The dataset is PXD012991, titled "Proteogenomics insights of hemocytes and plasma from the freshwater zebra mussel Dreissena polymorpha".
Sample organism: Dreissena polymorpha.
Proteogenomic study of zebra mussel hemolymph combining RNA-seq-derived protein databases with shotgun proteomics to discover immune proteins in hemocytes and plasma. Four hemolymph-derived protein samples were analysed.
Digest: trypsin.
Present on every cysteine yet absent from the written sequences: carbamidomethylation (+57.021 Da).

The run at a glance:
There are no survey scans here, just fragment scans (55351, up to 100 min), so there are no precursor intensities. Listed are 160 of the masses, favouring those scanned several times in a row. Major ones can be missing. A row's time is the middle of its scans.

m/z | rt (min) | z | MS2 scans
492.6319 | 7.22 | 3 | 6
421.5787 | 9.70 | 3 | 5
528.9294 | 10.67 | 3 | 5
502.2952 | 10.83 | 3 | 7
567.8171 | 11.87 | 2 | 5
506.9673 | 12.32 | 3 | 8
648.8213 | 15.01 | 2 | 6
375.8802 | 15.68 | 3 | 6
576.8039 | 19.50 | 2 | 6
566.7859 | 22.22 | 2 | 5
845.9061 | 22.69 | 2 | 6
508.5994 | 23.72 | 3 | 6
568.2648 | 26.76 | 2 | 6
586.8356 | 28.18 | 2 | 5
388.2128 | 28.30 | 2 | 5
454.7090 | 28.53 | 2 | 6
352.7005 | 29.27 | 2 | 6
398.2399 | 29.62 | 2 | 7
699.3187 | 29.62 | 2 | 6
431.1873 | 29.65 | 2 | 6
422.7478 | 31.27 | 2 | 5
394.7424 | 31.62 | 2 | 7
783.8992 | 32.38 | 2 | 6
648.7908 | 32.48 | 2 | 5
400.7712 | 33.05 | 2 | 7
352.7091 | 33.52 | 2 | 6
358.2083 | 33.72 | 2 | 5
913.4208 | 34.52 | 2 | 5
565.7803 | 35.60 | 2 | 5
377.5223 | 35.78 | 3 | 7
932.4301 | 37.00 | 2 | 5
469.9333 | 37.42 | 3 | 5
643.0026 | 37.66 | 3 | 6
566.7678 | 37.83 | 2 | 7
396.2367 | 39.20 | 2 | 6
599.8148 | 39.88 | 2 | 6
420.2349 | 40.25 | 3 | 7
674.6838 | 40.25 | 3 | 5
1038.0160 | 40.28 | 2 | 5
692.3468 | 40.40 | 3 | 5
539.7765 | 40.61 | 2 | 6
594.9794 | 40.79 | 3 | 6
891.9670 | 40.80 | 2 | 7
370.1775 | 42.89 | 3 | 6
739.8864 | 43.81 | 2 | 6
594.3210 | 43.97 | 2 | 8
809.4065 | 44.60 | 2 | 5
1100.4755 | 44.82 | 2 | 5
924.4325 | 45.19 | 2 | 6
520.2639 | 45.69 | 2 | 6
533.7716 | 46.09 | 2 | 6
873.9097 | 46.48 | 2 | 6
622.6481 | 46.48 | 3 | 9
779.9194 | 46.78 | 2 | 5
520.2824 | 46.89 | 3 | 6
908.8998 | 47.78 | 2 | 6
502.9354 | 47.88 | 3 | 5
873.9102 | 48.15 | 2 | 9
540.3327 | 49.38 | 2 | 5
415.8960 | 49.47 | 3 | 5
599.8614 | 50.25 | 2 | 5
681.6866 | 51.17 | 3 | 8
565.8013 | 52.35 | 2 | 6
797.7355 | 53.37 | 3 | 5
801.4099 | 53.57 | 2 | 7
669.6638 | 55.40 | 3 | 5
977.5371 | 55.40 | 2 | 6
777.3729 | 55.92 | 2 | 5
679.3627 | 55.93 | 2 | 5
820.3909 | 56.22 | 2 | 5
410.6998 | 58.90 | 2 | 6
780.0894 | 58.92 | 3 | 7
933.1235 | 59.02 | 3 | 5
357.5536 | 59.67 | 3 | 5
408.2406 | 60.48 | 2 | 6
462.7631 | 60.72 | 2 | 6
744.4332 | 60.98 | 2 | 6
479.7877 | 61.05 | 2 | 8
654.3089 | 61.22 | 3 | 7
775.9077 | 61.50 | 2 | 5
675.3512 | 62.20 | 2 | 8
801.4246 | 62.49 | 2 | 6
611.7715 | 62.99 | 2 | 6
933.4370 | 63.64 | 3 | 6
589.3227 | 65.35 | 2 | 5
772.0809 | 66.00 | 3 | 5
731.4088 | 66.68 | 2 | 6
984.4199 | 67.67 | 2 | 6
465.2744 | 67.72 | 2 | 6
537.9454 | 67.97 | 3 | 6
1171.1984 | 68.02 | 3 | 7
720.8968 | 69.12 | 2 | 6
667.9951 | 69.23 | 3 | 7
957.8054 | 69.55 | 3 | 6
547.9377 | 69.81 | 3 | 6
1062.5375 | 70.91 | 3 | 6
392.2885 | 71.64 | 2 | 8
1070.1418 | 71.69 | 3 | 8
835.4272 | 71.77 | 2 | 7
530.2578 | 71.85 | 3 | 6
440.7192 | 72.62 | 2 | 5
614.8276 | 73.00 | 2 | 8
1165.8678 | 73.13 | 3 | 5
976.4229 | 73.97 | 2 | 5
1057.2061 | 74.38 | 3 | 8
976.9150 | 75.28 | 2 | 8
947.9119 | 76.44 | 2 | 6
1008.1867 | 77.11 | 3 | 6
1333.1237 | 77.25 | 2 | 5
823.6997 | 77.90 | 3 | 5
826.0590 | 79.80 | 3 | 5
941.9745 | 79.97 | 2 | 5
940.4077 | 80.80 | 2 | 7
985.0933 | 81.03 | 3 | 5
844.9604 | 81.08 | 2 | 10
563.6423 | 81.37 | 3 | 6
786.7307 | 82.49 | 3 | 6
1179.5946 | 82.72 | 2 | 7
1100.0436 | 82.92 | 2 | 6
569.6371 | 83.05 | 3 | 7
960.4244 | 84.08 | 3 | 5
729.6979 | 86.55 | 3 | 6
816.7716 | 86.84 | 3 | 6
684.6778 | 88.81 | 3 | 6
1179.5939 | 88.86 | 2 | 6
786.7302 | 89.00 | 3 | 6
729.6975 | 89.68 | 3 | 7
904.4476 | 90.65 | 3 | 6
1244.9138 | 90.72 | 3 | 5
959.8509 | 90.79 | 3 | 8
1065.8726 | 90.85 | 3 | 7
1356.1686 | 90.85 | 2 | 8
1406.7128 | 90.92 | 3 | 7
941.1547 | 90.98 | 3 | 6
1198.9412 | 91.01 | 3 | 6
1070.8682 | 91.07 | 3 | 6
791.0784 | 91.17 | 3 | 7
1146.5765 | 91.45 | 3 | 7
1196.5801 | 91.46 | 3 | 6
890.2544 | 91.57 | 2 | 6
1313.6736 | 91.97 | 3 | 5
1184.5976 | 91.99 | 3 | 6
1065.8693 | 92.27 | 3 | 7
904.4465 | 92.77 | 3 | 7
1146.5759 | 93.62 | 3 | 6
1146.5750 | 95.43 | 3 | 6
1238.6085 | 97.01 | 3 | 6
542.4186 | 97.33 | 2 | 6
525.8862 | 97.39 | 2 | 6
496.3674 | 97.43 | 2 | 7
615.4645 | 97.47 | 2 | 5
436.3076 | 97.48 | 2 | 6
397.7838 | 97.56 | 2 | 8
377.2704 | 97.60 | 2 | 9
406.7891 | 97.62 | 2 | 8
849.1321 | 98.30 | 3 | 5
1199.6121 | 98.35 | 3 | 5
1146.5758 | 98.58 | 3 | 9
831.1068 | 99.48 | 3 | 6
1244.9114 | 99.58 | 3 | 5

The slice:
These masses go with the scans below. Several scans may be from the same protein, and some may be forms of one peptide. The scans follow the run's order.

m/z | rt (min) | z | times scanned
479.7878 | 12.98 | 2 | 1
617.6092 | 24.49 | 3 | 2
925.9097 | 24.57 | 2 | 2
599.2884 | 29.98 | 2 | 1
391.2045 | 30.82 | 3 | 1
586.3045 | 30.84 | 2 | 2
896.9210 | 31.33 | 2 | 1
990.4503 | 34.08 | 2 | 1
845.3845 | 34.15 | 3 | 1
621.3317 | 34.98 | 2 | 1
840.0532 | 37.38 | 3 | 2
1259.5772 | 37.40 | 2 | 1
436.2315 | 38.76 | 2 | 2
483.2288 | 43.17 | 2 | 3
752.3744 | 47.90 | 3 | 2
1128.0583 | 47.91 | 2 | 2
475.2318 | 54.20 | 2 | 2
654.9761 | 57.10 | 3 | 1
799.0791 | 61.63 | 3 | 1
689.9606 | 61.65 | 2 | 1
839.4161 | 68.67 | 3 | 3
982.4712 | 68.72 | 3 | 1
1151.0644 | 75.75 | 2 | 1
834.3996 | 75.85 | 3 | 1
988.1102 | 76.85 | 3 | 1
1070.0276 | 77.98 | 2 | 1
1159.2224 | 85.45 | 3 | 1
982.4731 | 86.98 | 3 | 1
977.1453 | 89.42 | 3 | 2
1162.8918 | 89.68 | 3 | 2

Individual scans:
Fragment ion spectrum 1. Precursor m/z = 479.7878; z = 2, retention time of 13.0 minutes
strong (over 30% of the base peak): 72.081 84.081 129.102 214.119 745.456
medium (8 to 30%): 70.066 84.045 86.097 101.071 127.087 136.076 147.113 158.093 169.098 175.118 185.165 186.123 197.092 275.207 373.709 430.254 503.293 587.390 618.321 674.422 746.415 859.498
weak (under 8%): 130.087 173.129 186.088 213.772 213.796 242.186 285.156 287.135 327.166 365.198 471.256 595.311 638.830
Identified fragments:
y1 147.113
y2 275.207
y6 587.390
y7 674.422
y8 745.456
y9 859.498
y9++ 430.254
b2 214.119
b3 285.156
y1-H2O 129.102
y1-NH3 130.087
b2-NH3 197.092
a2 186.123
int NA-CO 158.093
int NA 186.088
int LK 242.186
int ASGA 287.135
imm(V) 72.081
imm(K-NH3) 84.081
imm(L/I) 86.097
Sequences that fit:
1) VNASGAALKK - 99%

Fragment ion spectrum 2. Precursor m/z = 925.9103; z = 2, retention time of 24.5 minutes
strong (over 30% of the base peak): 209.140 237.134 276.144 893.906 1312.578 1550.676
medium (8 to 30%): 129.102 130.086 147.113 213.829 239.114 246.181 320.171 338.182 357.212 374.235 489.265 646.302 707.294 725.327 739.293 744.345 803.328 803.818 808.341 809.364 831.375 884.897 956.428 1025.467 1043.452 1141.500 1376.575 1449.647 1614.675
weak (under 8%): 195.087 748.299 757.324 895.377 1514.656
Identified fragments:
y1 147.113
y2 246.181
y3 374.235
y4 489.265
y7 808.341
y8 895.377
y12 1376.575
y13++ 757.324
y14 1614.675
b2 237.134
b3 338.182
b6 646.302
b7 809.364
b8 956.428
b9 1043.452
b13++ 739.293
b14++ 803.328
y1-H2O 129.102
y1-NH3 130.086
y3-NH3 357.212
y7-CH4SO 744.345
y12-CH4SO 1312.578
y14-CH4SO 1550.676
b3-H2O 320.171
b9-H2O 1025.467
a2 209.140
p-CH4SO++ 893.906
int HG 195.087
int TH 239.114
Sequences that fit:
1) HVTHGNYFSGM(+15.99)DDQVK - 99%

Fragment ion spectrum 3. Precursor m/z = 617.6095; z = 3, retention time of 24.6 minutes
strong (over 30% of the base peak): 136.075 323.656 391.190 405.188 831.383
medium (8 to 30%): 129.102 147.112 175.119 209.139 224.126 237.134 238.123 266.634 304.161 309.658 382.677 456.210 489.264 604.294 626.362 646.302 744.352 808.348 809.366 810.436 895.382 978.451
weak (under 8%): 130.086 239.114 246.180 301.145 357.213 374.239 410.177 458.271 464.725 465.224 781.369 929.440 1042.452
The same neutral mass as scan 2, in a different charge state and at about the same time. The peaks in common include scan 2's b6, b7, y1, y2, y3, y4, y7 and y8.
Identified fragments:
y1 147.112
y2 246.180
y3 374.239
y4 489.264
y5 604.294
y7 808.348
y8 895.382
y9 1042.452
b2 237.134
b4++ 238.123
b5++ 266.634
b6 646.302
b6++ 323.656
b7 809.366
b7++ 405.188
y1-H2O 129.102
y1-NH3 130.086
y3-NH3 357.213
y7-CH4SO 744.352
y8-CH4SO 831.383
y9-CH4SO 978.451
a2 209.139
a7 781.369
int TH 239.114
int THGN 410.177
imm(Y) 136.075
Sequences that fit:
1) HVTHGNYFSGM(+15.99)DDQVK - 99%

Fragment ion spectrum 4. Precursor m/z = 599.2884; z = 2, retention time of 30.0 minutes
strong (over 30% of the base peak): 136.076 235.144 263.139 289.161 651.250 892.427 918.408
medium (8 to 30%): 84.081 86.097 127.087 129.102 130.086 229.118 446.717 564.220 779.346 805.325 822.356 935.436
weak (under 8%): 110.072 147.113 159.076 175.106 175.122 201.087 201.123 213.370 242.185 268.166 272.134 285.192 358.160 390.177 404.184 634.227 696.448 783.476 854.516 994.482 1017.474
Identified fragments:
y1 175.122
y2 289.161
y3 404.184
y4 564.220
y5 651.250
y6 822.356
y7 935.436
b2 263.139
y2-NH3 272.134
y5-NH3 634.227
y6-NH3 805.325
y7-NH3 918.408
y8-NH3 1017.474
a2 235.144
int LK(+43.01) 285.192
imm(L/I) 86.097
imm(Y) 136.076
Sequences that fit:
1) YVLK(+43.01)SCDNR - 70%
2) (+43.01)-YVLKSCDNR - 10%
The site of the modification is ambiguous.

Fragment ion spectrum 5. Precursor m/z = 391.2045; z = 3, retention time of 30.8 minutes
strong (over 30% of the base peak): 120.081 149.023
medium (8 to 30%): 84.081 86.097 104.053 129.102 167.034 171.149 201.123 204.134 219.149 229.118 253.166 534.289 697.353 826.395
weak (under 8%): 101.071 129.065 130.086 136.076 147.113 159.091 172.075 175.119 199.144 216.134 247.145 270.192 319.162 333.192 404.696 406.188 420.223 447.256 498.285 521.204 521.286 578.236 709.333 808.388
Identified fragments:
y1 147.113
y2 204.134
y3 319.162
y4 447.256
y5 534.289
y6 697.353
y7 826.395
b2 247.145
y1-H2O 129.102
y1-NH3 130.086
y7-H2O 808.388
y7-H2O++ 404.696
a2 219.149
int VV-CO 171.149
int VV 199.144
int VE-CO 201.123
int SK 216.134
int VE 229.118
imm(K-NH3) 84.081
imm(F) 120.081
imm(Y) 136.076
Sequences that fit:
1) FVVEYSKDGK - 99%

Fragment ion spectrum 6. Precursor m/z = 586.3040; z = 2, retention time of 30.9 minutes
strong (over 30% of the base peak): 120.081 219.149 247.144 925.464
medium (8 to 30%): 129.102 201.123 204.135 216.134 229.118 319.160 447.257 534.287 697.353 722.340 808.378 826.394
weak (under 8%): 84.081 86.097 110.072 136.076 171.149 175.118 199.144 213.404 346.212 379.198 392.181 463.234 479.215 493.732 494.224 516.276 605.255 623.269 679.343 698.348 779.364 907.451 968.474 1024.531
Same neutral mass as scan 5, at another charge and at about the same time. Shared peaks include scan 5's b2, y2, y3, y4, y5, y6 and y7.
Identified fragments:
y2 204.135
y3 319.160
y4 447.257
y5 534.287
y6 697.353
y7 826.394
y8 925.464
y8++ 463.234
y9 1024.531
b2 247.144
b3 346.212
b8 968.474
y1-H2O 129.102
y5-H2O 516.276
y6-H2O 679.343
y7-H2O 808.378
y8-H2O 907.451
a2 219.149
int VV-CO 171.149
int VV 199.144
int VE-CO 201.123
int SK 216.134
int VE 229.118
int YSK 379.198
int VEY 392.181
int VEYS 479.215
int YSKD 494.224
imm(K-NH3) 84.081
imm(F) 120.081
imm(Y) 136.076
Sequences that fit:
1) FVVEYSKDGK - 99%

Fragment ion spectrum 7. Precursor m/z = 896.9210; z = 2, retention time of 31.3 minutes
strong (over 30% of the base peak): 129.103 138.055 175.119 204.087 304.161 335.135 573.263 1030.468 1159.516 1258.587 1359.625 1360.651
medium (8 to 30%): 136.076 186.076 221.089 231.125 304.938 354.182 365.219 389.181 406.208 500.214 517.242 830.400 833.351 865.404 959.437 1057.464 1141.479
Identified fragments:
y1 175.119
y2 304.161
y5 573.263
y7 830.400
y8 959.437
y9 1030.468
y10 1159.516
y11 1258.587
y12 1359.625
b2 221.089
b3 335.135
b5-H2O 517.242
imm(Y) 136.076
Sequences that fit:
1) YGNVTVEAEEKGPDER - 99%

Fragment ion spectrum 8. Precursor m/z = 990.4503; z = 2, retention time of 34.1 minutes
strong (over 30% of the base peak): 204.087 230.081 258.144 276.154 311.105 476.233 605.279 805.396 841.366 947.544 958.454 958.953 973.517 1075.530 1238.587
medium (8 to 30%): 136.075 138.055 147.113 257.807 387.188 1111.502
Identified fragments:
y1 147.113
y2 276.154
y4 476.233
y5 605.279
y7 805.396
y10 1075.530
y11 1238.587
b2 311.105
y2-H2O 258.144
y3-H2O 387.188
b10-CH4SO 1111.502
p-CH4SO++ 958.454
imm(Y) 136.075
Sequences that fit:
1) YM(+15.99)TSDKYGNVTVEAEEK - 99%

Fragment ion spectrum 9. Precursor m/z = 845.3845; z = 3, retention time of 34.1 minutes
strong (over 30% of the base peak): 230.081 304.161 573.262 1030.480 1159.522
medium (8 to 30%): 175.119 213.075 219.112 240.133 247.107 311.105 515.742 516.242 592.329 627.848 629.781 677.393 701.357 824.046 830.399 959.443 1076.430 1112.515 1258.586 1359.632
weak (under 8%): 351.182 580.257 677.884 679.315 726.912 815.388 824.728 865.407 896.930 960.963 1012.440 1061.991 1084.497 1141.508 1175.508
Against scan 8, the neutral mass is about 554.25 Da heavier. The peaks in common include that scan's b2. Moved by the same mass: that scan's y1 to 701.357 (y6 here), y2 to 830.399 (y7 here), y4 to 1030.480 (y9 here), y5 to 1159.522 (y10 here), y7 to 1359.632 (y12 here).
Identified fragments:
y1 175.119
y2 304.161
y4 516.242
y5 573.262
y6 701.357
y6++ 351.182
y7 830.399
y8 959.443
y9 1030.480
y9++ 515.742
y10 1159.522
y10++ 580.257
y11 1258.586
y12 1359.632
y15++ 815.388
y16++ 896.930
y17++ 960.963
y19++ 1061.991
y20++ 1112.515
b2 311.105
b9 1076.430
b10 1175.508
y10-H2O 1141.508
b2-CH4SO 247.107
b9-CH4SO 1012.440
b11-H2O++ 629.781
b12-H2O++ 679.315
p-CH4SO+++ 824.046
Sequences that fit:
1) YM(+15.99)TSDKYGNVTVEAEEKGPDER - 99%

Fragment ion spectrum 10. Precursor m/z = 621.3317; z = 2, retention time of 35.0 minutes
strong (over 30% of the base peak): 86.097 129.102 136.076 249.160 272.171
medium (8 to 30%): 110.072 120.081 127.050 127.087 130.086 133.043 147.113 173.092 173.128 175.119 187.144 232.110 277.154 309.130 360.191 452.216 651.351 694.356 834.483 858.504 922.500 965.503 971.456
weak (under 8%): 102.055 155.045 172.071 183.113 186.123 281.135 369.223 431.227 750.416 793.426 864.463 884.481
Identified fragments:
y1 147.113
y4 452.216
y6 694.356
y7 793.426
y8 864.463
y9 965.503
b2 277.154
y1-H2O 129.102
y1-NH3 130.086
b3-H2O 360.191
b4-H2O 431.227
a2 249.160
int TA 173.092
imm(L/I) 86.097
imm(Y) 136.076
Sequences that fit:
1) YLTAVAK(+43.01)GTM(+15.99)K - 85%

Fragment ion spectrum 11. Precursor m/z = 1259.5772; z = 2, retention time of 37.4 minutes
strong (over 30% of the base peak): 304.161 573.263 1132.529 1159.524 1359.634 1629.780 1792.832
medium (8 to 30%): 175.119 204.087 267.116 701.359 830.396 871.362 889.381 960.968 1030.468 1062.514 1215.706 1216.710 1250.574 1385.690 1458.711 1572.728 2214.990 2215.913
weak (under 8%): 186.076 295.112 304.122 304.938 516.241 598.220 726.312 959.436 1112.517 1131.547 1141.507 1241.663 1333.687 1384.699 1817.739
Against scan 9, the neutral mass is about 15.99 Da lighter. The peaks in common include scan 9's y4, y5, y6, y7, y8, y9, y17++ and y20++. Moved by the same mass: scan 9's b2 to 295.112, b10 to 1159.524.
Identified fragments:
y1 175.119
y2 304.161
y4 516.241
y5 573.263
y6 701.359
y7 830.396
y8 959.436
y9 1030.468
y13 1458.711
y14 1572.728
y15 1629.780
y16 1792.832
y17++ 960.968
y20++ 1112.517
b2 295.112
b5 598.220
b6 726.312
b7 889.381
b10 1159.524
b12 1359.634
b20 2214.990
b7-H2O 871.362
b10-H2O 1141.507
a2 267.116
p-H2O++ 1250.574
Sequences that fit:
1) YMTSDKYGNVTVEAEEKGPDER - 99%

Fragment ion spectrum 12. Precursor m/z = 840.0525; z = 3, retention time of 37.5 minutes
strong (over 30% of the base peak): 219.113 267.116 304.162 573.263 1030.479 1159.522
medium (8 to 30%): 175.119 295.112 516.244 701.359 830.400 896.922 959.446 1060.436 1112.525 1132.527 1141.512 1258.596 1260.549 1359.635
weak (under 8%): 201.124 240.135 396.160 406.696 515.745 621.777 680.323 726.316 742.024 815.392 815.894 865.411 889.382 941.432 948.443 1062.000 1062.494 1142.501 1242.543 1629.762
The same neutral mass as scan 11, at another charge and at about the same time. The peaks in common include that scan's y4, y5, y6, y7, y8, y9, y15 and y20++.
Identified fragments:
y1 175.119
y2 304.162
y4 516.244
y5 573.263
y6 701.359
y7 830.400
y8 959.446
y9 1030.479
y9++ 515.745
y11 1258.596
y15 1629.762
y15++ 815.392
y16++ 896.922
y19++ 1062.000
y20++ 1112.525
y20+++ 742.024
b2 295.112
b3 396.160
b6 726.316
b7 889.382
b9 1060.436
b10 1159.522
b11 1260.549
b12 1359.635
b12++ 680.323
y7-H2O++ 406.696
y8-H2O 941.432
b10-H2O 1141.512
b11-H2O 1242.543
b11-H2O++ 621.777
a2 267.116
int VT 201.124
y15++ iso1 815.894
y19++ iso1 1062.494
Sequences that fit:
1) YMTSDKYGNVTVEAEEKGPDER - 99%

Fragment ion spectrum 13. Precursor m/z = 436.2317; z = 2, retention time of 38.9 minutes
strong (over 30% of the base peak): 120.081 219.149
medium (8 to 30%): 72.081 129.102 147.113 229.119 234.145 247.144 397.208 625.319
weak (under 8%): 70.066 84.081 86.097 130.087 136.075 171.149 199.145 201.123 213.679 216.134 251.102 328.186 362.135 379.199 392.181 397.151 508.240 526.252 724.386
Relative to scan 5, this peptide measures about 300.14 Da lighter. The peaks in common include scan 5's b2 and y1. Moved by the same mass: scan 5's y5 to 234.145 (y2 here), y6 to 397.208 (y3 here), y7 to 526.252 (y4 here).
Identified fragments:
y1 147.113
y2 234.145
y3 397.208
y4 526.252
y5 625.319
y6 724.386
b2 247.144
y1-H2O 129.102
y1-NH3 130.087
y2-H2O 216.134
y3-H2O 379.199
y4-H2O 508.240
a2 219.149
int VV-CO 171.149
int VV 199.145
int VE-CO 201.123
int VE 229.119
int YS 251.102
int VVE 328.186
int VEY 392.181
imm(V) 72.081
imm(K-NH3) 84.081
imm(F) 120.081
imm(Y) 136.075
Sequences that fit:
1) FVVEYSK - 99%

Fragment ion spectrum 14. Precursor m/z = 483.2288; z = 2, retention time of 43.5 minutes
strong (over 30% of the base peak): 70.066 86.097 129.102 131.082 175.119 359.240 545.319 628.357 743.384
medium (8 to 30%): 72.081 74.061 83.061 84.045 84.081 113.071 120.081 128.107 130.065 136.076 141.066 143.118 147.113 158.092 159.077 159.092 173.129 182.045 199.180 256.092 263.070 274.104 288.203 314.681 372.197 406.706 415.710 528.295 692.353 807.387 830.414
Identified fragments:
y1 175.119
y2 288.203
y3 359.240
y4 545.319
y5 692.353
y6 807.387
b2 159.077
b3 274.104
y1-NH3 158.092
y4-NH3 528.295
y5-CH4SO 628.357
y6-CH4SO 743.384
y7-CH4SO 830.414
b2-H2O 141.066
b3-H2O 256.092
a2 131.082
int DM(+15.99) 263.070
imm(L/I) 86.097
imm(W) 159.092
Sequences that fit:
1) ASDM(+15.99)WALR - 99%

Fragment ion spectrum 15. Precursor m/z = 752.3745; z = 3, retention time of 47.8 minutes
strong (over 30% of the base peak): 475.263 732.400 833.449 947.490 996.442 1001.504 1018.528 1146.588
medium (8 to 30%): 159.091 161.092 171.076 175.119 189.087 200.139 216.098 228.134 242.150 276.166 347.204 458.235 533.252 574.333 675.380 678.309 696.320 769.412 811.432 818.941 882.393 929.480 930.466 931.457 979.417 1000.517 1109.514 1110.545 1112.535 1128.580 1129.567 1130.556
Identified fragments:
y1 175.119
y2 276.166
y3 347.204
y4 475.263
y5 574.333
y6 675.380
y7 732.400
y8 833.449
y9 947.490
y10 1018.528
y11 1146.588
b2 189.087
b5 533.252
b6 696.320
b7 882.393
b8 996.442
y4-NH3 458.235
y9-H2O 929.480
y9-NH3 930.466
y10-H2O 1000.517
y10-NH3 1001.504
y11-H2O 1128.580
y11-NH3 1129.567
b2-H2O 171.076
b6-H2O 678.309
b8-NH3 979.417
a2 161.092
int NL-CO 200.139
int NT 216.098
int NL 228.134
int LQ 242.150
imm(W) 159.091
Sequences that fit:
1) TSTDKYWNLQANTGTVQATR - 99%

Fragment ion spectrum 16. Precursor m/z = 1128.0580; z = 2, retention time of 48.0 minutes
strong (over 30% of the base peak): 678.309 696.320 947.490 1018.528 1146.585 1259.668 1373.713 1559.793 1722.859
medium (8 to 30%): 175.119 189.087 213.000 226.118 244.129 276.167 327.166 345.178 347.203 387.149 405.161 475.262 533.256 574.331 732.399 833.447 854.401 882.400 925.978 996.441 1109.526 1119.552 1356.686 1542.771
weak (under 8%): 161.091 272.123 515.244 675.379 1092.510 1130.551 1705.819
Same neutral mass as scan 15, at another charge and at about the same time. The peaks in common include scan 15's y4, y5, y6, y7, y8, y9, y10 and y11.
Identified fragments:
y1 175.119
y2 276.167
y3 347.203
y4 475.262
y5 574.331
y6 675.379
y7 732.399
y8 833.447
y9 947.490
y10 1018.528
y11 1146.585
y12 1259.668
y13 1373.713
y14 1559.793
y15 1722.859
y16++ 925.978
b2 189.087
b4 405.161
b5 533.256
b6 696.320
b7 882.400
b8 996.441
b9 1109.526
y13-NH3 1356.686
y14-NH3 1542.771
y15-NH3 1705.819
b3-H2O 272.123
b4-H2O 387.149
b5-H2O 515.244
b6-H2O 678.309
a2 161.091
a7 854.401
p-NH3++ 1119.552
int DK 244.129
int TDK-H2O 327.166
int TDK 345.178
Sequences that fit:
1) TSTDKYWNLQANTGTVQATR - 99%

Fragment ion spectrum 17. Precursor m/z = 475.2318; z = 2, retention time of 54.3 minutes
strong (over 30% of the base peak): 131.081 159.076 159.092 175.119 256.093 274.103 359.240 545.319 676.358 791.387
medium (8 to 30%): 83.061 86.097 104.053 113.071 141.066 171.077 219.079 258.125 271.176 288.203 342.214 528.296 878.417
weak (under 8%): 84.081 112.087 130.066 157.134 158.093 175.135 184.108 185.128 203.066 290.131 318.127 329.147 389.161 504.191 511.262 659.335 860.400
Compared with scan 14, the neutral mass is about 15.99 Da lighter. Recurring here: that scan's b2, b3, y1, y2, y3 and y4. Shifted by that mass: scan 14's y5 to 676.358, y6 to 791.387.
Identified fragments:
y1 175.119
y2 288.203
y3 359.240
y4 545.319
y5 676.358
y6 791.387
y7 878.417
b2 159.076
b3 274.103
y1-NH3 158.093
y2-NH3 271.176
y3-NH3 342.214
y4-NH3 528.296
y5-NH3 659.335
y7-H2O 860.400
b2-H2O 141.066
b3-H2O 256.093
a2 131.081
int AL-CO 157.134
int AL 185.128
int SD 203.066
int WA 258.125
int MW-CO 290.131
int MW 318.127
int MWA 389.161
int DMWA 504.191
imm(L/I) 86.097
imm(M) 104.053
imm(R-NH3) 112.087
imm(W) 159.092
Sequences that fit:
1) ASDMWALR - 99%

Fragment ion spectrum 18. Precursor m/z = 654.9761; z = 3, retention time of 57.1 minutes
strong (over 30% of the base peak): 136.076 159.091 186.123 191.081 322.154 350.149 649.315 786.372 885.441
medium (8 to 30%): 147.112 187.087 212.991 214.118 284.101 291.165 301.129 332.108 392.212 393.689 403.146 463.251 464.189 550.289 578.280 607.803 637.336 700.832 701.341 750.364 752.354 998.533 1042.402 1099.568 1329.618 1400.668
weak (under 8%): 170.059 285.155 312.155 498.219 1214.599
Identified fragments:
y1 147.112
y3 291.165
y4 392.212
y5 463.251
y6 578.280
y7 649.315
y8 786.372
y8++ 393.689
y9 885.441
y10 998.533
y11 1099.568
y11++ 550.289
y12 1214.599
y12++ 607.803
y13 1329.618
y14 1400.668
y14++ 700.832
y15++ 750.364
b2 350.149
b3 464.189
a2 322.154
int NV-CO 186.123
int NV 214.118
int NVA 285.155
int WN 301.129
int DDT 332.108
int ADDT 403.146
imm(Y) 136.076
imm(W) 159.091
Sequences that fit:
1) YWNVADDTLVHADATGSK - 99%

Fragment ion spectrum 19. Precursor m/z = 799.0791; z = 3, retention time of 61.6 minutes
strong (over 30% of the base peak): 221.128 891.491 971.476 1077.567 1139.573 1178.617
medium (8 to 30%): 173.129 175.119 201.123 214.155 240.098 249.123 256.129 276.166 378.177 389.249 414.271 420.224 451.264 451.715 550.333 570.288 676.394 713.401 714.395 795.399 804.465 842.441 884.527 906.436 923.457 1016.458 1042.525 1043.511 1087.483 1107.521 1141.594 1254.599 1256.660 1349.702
Identified fragments:
y1 175.119
y3 451.264
y4 550.333
y5 713.401
y6 842.441
y7 971.476
y8 1042.525
y9 1139.573
y9++ 570.288
y10 1254.599
b7 884.527
b10 1256.660
b15++ 923.457
Sequences that fit:
1) KKQIWSIEQDPAEEYVYIR - 99%

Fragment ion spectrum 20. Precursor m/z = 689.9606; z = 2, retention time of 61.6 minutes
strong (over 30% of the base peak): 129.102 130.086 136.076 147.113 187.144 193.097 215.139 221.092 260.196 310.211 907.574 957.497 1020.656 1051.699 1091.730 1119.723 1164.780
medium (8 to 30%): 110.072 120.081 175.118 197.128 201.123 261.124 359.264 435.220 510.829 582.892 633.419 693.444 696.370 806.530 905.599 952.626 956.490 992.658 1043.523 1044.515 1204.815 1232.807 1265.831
Identified fragments:
y1 147.113
y2 260.196
y3 359.264
y8 952.626
y9 1051.699
y10 1164.780
y10++ 582.892
y11 1265.831
y11++ 633.419
b2 215.139
b8 907.574
b9 1020.656
b9++ 510.829
b10 1119.723
b11 1232.807
y1-H2O 129.102
y1-NH3 130.086
b2-H2O 197.128
b3-H2O 310.211
a2 187.144
a9 992.658
a10 1091.730
a11 1204.815
Sequences that fit:
1) ITIVNRPLLVLK - 99%

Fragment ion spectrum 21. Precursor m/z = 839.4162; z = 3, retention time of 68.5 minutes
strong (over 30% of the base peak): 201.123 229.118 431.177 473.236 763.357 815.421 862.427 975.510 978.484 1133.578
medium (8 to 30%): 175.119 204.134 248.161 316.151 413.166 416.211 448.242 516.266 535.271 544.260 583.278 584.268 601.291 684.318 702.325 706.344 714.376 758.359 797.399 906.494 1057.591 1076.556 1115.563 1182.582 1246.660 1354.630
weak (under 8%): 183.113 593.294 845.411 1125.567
Identified fragments:
y2 204.134
y4 416.211
y5 473.236
y6 601.291
y7 714.376
y8 815.421
y9 978.484
y10 1125.567
y11 1182.582
y13 1354.630
b5 593.294
b8 906.494
y6-H2O 583.278
y6-NH3 584.268
Sequences that fit:
1) SKYDVLTVNAAGN(+0.98)GFYTIQGPDGK - 95%

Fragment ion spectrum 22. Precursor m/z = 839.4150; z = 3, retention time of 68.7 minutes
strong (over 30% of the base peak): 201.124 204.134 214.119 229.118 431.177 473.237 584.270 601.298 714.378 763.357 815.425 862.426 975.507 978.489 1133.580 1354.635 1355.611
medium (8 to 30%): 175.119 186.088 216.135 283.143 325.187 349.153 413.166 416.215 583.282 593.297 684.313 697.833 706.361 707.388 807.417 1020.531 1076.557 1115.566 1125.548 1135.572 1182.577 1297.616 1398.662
The same precursor as scan 21 and at about the same time. Recurring here: scan 21's y5, y6, y7, y8, y9, y10, y11 and y13.
Identified fragments:
y2 204.134
y4 416.215
y5 473.237
y6 601.298
y7 714.378
y8 815.425
y9 978.489
y10 1125.548
y11 1182.577
y12 1297.616
y13 1354.635
b2 216.135
b5 593.297
b7 807.417
b9 1020.531
y6-H2O 583.282
y6-NH3 584.270
int NA 186.088
int TV 201.124
int VN 214.119
Sequences that fit:
1) SKYDVLTVNAAGN(+0.98)GFYTIQGPDGK - 98%

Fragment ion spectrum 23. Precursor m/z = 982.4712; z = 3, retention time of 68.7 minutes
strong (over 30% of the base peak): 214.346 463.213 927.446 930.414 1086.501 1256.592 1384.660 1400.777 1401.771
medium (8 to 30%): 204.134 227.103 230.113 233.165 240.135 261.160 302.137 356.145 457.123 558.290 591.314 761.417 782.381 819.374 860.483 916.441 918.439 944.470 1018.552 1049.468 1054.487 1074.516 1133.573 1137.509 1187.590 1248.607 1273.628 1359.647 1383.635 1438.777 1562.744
Identified fragments:
y2 204.134
y5 463.213
y6 591.314
y8 761.417
y9 860.483
y11 1018.552
y12 1133.573
y13 1248.607
y15 1562.744
b3 302.137
b5 558.290
b9 1054.487
b12 1383.635
y14-NH3 1359.647
b10-H2O 1137.509
Sequences that fit:
1) AETQKDSFFTIDWQDDGTVGIKGSDGK - 90%

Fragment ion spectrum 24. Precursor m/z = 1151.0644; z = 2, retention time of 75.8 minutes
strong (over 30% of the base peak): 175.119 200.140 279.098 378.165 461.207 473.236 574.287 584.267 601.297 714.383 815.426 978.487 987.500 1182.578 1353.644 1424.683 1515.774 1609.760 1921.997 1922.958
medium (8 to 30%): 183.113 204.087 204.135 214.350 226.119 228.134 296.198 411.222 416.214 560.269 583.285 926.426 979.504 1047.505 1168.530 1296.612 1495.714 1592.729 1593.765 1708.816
Identified fragments:
y2 204.135
y4 416.214
y5 473.236
y6 601.297
y7 714.383
y8 815.426
y9 978.487
y11 1182.578
y12 1296.612
y13 1353.644
y14 1424.683
y15 1495.714
y16 1609.760
y17 1708.816
y19 1922.958
b2 279.098
b3 378.165
y6-H2O 583.285
y6-NH3 584.267
y16-NH3 1592.729
b5-H2O 574.287
Sequences that fit:
1) YDVLTVNAAGNGFYTIQGPDGK via the M+1 peak - 99%

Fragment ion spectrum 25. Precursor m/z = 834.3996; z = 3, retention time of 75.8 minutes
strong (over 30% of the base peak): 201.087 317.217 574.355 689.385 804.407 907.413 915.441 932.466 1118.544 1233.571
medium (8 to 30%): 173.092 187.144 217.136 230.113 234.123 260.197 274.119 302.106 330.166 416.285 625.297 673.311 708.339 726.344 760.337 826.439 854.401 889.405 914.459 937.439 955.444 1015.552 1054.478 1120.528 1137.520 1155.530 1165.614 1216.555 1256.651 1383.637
Against scan 23, the neutral mass is about 444.21 Da lighter. The peaks in common include scan 23's b9 and b12. Moved by the same mass: scan 23's y13 to 804.407 (y8 here), y15 to 1118.544 (y10 here).
Identified fragments:
y2 260.197
y3 317.217
y4 416.285
y6 574.355
y7 689.385
y8 804.407
y9 932.466
y10 1118.544
y11 1233.571
b2 201.087
b6 673.311
b8 907.413
b9 1054.478
b10 1155.530
b12 1383.637
y9-H2O 914.459
y9-NH3 915.441
y11-NH3 1216.555
b8-H2O 889.405
b10-H2O 1137.520
a2 173.092
int TQ 230.113
int TID 330.166
Sequences that fit:
1) AETQKDSFFTIDWQDDGTVGIK - 99%

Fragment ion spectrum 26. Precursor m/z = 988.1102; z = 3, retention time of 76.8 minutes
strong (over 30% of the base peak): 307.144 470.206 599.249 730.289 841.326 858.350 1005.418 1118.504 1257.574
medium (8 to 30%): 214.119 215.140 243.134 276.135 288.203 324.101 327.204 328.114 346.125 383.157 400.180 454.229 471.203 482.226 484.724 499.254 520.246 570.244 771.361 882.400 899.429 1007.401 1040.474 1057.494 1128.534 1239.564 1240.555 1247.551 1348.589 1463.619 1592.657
Identified fragments:
y2 307.144
y3 470.206
y4 599.249
y5 730.289
y6 858.350
y7 1005.418
y8 1118.504
y9 1247.551
y10 1348.589
y11 1463.619
y12 1592.657
b4 400.180
b5 499.254
b8 771.361
b9 899.429
b11 1057.494
b12 1128.534
b13 1257.574
y6-NH3 841.326
b4-NH3 383.157
b5-NH3 482.226
b9-NH3 882.400
b11-NH3 1040.474
b13-H2O 1239.564
b13-NH3 1240.555
int EI-CO 215.140
int EI 243.134
int FQ 276.135
int YC 324.101
int EDT-H2O 328.114
int EDT 346.125
Sequences that fit:
1) QGVDVSANQSAAEIEDTEIFQMEYCK - 99%

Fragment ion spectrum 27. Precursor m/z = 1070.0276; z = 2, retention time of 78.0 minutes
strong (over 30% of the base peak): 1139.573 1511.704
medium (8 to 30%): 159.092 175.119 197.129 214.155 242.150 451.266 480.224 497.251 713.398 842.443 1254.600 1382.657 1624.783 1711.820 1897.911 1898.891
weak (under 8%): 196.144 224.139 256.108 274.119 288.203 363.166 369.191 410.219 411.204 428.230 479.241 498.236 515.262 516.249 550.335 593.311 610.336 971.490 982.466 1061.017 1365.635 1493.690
Relative to scan 19, the neutral mass is about 256.17 Da lighter. Shared peaks include scan 19's y1, y3, y4, y5, y6, y7, y9 and y10.
Identified fragments:
y1 175.119
y2 288.203
y3 451.266
y4 550.335
y5 713.398
y6 842.443
y7 971.490
y9 1139.573
y10 1254.600
y11 1382.657
y12 1511.704
y13 1624.783
y14 1711.820
y15 1897.911
b2 242.150
b3 428.230
b4 515.262
y11-NH3 1365.635
y12-H2O 1493.690
b2-H2O 224.139
b3-H2O 410.219
b3-NH3 411.204
b4-H2O 497.251
b4-NH3 498.236
b5-H2O 610.336
b8-H2O 982.466
a2 214.155
p-H2O++ 1061.017
int WS-H2O 256.108
int WS 274.119
int WSIE 516.249
imm(W) 159.092
Sequences that fit:
1) QIWSIEQDPAEEYVYIR - 99%

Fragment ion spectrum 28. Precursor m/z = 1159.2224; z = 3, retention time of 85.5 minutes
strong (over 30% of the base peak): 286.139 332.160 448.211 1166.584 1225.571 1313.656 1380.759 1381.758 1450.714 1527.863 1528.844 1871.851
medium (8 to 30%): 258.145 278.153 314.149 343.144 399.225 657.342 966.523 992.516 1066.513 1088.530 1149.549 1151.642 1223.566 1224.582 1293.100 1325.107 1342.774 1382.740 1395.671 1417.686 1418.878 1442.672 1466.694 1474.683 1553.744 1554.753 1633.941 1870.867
Identified fragments:
y11 1166.584
y12 1313.656
y13 1450.714
y23++ 1325.107
y26++ 1474.683
b3 286.139
b4 399.225
y11-NH3 1149.549
y21-NH3++ 1223.566
y23-CH4SO++ 1293.100
a3 258.145
Sequences that fit:
1) DGLLQDAIDAN(+0.98)TLYMM(+15.99)EIHFGSLAFKDSEGR via the M+1 peak - 60%
2) DGLLQDAIDANTLYM(+15.99)MEIHFGSLAFKDSEGR via the M+2 peak - 15%
3) DGLLQDAIDANTLYMM(+15.99)EIHFGSLAFKDSEGR via the M+2 peak - 15%

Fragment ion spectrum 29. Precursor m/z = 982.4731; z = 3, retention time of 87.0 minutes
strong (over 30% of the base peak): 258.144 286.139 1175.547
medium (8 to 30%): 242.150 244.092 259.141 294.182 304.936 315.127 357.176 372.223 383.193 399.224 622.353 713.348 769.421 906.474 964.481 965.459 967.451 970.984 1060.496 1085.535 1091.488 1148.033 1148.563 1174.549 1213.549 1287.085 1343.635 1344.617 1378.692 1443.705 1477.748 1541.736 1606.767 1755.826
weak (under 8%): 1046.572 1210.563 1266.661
Identified fragments:
y2 294.182
y6 622.353
y7 769.421
y8 906.474
y16++ 967.451
y18++ 1060.496
b3 286.139
b4 399.224
b7 713.348
y13-CH4SO 1541.736
y24-NH3++ 1378.692
b12-NH3 1210.563
a3 258.144
int QDA 315.127
int LQD 357.176
Sequences that fit:
1) DGLLQDAIDANTLYM(+15.99)M(+15.99)EIHFGSLAFK - 90%

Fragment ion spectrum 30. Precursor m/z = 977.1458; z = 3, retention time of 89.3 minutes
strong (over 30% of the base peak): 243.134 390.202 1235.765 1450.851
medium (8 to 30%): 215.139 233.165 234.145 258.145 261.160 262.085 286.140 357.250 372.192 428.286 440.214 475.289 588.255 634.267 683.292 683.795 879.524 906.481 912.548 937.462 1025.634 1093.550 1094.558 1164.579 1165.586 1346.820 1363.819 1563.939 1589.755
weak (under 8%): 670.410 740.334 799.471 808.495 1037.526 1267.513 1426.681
Identified fragments:
y8 906.481
y12 1426.681
y13 1589.755
b3 286.140
a3 258.145
Sequences that fit:
1) DGLLQDAIDANTLYMM(+15.99)EIHFGSLAFK - 40%
2) DGLLQDAIDANTLYM(+15.99)MEIHFGSLAFK - 20%
The site of the modification is ambiguous.

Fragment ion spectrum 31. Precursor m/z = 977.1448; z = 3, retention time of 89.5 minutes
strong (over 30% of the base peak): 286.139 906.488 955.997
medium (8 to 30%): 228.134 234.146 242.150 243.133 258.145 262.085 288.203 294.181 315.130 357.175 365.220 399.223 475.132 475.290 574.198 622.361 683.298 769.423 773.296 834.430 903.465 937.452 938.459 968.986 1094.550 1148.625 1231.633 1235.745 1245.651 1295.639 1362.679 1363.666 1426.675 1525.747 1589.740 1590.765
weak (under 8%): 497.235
Compared with scan 29, the neutral mass is about 15.98 Da lighter. Recurring here: that scan's b3, b4, y2, y6, y7 and y8.
Identified fragments:
y2 294.181
y3 365.220
y6 622.361
y7 769.423
y8 906.488
y10 1148.625
y11 1295.639
y12 1426.675
y13 1589.740
b3 286.139
b4 399.223
y12-CH4SO 1362.679
y13-CH4SO 1525.747
a3 258.145
int LQ 242.150
int EI 243.133
int QDA 315.130
int LQD 357.175
Sequences that fit:
1) DGLLQDAIDANTLYMM(+15.99)EIHFGSLAFK - 85%

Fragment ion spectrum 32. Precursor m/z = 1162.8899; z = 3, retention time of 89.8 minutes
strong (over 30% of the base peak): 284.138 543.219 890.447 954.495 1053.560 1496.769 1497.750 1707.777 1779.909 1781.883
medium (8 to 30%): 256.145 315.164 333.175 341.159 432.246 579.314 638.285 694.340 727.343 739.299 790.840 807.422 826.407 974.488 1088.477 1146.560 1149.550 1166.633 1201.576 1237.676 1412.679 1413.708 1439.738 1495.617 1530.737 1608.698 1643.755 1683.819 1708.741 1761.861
Identified fragments:
y3 333.175
y4 432.246
y5 579.314
y6 694.340
y7 807.422
y8 954.495
y9 1053.560
y10 1166.633
y11 1237.676
y13 1439.738
y14 1496.769
y16 1779.909
y16++ 890.447
b12 1495.617
b13 1608.698
b14 1707.777
y3-H2O 315.164
y16-H2O 1761.861
b9-NH3 1088.477
b12-H2O++ 739.299
b14-CH4SO 1643.755
int PW-CO 256.145
int PW 284.138
int PWG 341.159
int PWGSD 543.219
Sequences that fit:
1) LNKETNEM(+15.99)ECTEIVPWGSDALVFLDFVEGK - 90%

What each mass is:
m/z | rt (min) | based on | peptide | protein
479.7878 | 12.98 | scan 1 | VNASGAALKK | Fascin (A0A9D4LMM8)
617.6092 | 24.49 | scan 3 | HVTHGNYFSGM(+15.99)DDQVK | Fascin (A0A9D4LMM8)
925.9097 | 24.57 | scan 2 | HVTHGNYFSGM(+15.99)DDQVK | Fascin (A0A9D4LMM8)
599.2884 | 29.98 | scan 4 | YVLK(+43.01)SCDNR (uncertain) | Fascin (A0A9D4LMM8), if the peptide is right
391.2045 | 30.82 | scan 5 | FVVEYSKDGK | Fascin (A0A9D4LMM8)
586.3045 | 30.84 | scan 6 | FVVEYSKDGK | Fascin (A0A9D4LMM8)
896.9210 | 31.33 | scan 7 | YGNVTVEAEEKGPDER | Fascin (A0A9D4LMM8)
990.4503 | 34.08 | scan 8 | YM(+15.99)TSDKYGNVTVEAEEK | Fascin (A0A9D4LMM8)
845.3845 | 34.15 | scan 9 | YM(+15.99)TSDKYGNVTVEAEEKGPDER | Fascin (A0A9D4LMM8)
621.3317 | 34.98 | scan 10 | YLTAVAK(+43.01)GTM(+15.99)K | Fascin (A0A9D4LMM8)
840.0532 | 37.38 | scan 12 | YMTSDKYGNVTVEAEEKGPDER | Fascin (A0A9D4LMM8)
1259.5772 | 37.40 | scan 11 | YMTSDKYGNVTVEAEEKGPDER | Fascin (A0A9D4LMM8)
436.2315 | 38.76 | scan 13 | FVVEYSK | Fascin (A0A9D4LMM8)
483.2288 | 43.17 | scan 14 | ASDM(+15.99)WALR | Fascin (A0A9D4LMM8)
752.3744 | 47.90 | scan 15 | TSTDKYWNLQANTGTVQATR | Fascin (A0A9D4LMM8)
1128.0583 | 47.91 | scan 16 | TSTDKYWNLQANTGTVQATR | Fascin (A0A9D4LMM8)
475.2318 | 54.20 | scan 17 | ASDMWALR | Fascin (A0A9D4LMM8)
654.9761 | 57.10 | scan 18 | YWNVADDTLVHADATGSK | Fascin (A0A9D4LMM8)
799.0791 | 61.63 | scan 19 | KKQIWSIEQDPAEEYVYIR | Fascin (A0A9D4LMM8)
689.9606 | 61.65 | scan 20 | ITIVNRPLLVLK | Fascin (A0A9D4LMM8)
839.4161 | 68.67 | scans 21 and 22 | SKYDVLTVNAAGN(+0.98)GFYTIQGPDGK | Fascin (A0A9D4LMM8)
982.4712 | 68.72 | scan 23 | AETQKDSFFTIDWQDDGTVGIKGSDGK | Fascin (A0A9D4LMM8)
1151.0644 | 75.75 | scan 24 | YDVLTVNAAGNGFYTIQGPDGK via the M+1 peak | Fascin (A0A9D4LMM8)
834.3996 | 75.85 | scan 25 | AETQKDSFFTIDWQDDGTVGIK | Fascin (A0A9D4LMM8)
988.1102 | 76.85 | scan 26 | QGVDVSANQSAAEIEDTEIFQMEYCK | Fascin (A0A9D4LMM8)
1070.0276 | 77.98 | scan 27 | QIWSIEQDPAEEYVYIR | Fascin (A0A9D4LMM8)
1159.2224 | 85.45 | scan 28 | DGLLQDAIDAN(+0.98)TLYMM(+15.99)EIHFGSLAFKDSEGR via the M+1 peak (modification uncertain) | Fascin (A0A9D4LMM8)
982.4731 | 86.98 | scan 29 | DGLLQDAIDANTLYM(+15.99)M(+15.99)EIHFGSLAFK | Fascin (A0A9D4LMM8)
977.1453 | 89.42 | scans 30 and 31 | DGLLQDAIDANTLYMM(+15.99)EIHFGSLAFK | Fascin (A0A9D4LMM8)
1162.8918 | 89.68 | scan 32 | LNKETNEM(+15.99)ECTEIVPWGSDALVFLDFVEGK | Fascin (A0A9D4LMM8)

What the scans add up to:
- Scans 1, 2, 3, 5, 6, 7, 8, 9, 10, 11, 12, 13, 14, 15, 16, 17, 18, 19, 20, 21, 22, 23, 24, 25, 26, 27, 28, 29, 31 and 32: 22 peptides of Fascin (DPMN_023724, A0A9D4LMM8). These scans cover residues 37-64, 70-101, 106-121, 156-185, 199-240, 275-355, 380-391 and 409-450 of its 494 residues. Scans 4 and 30 may belong here too.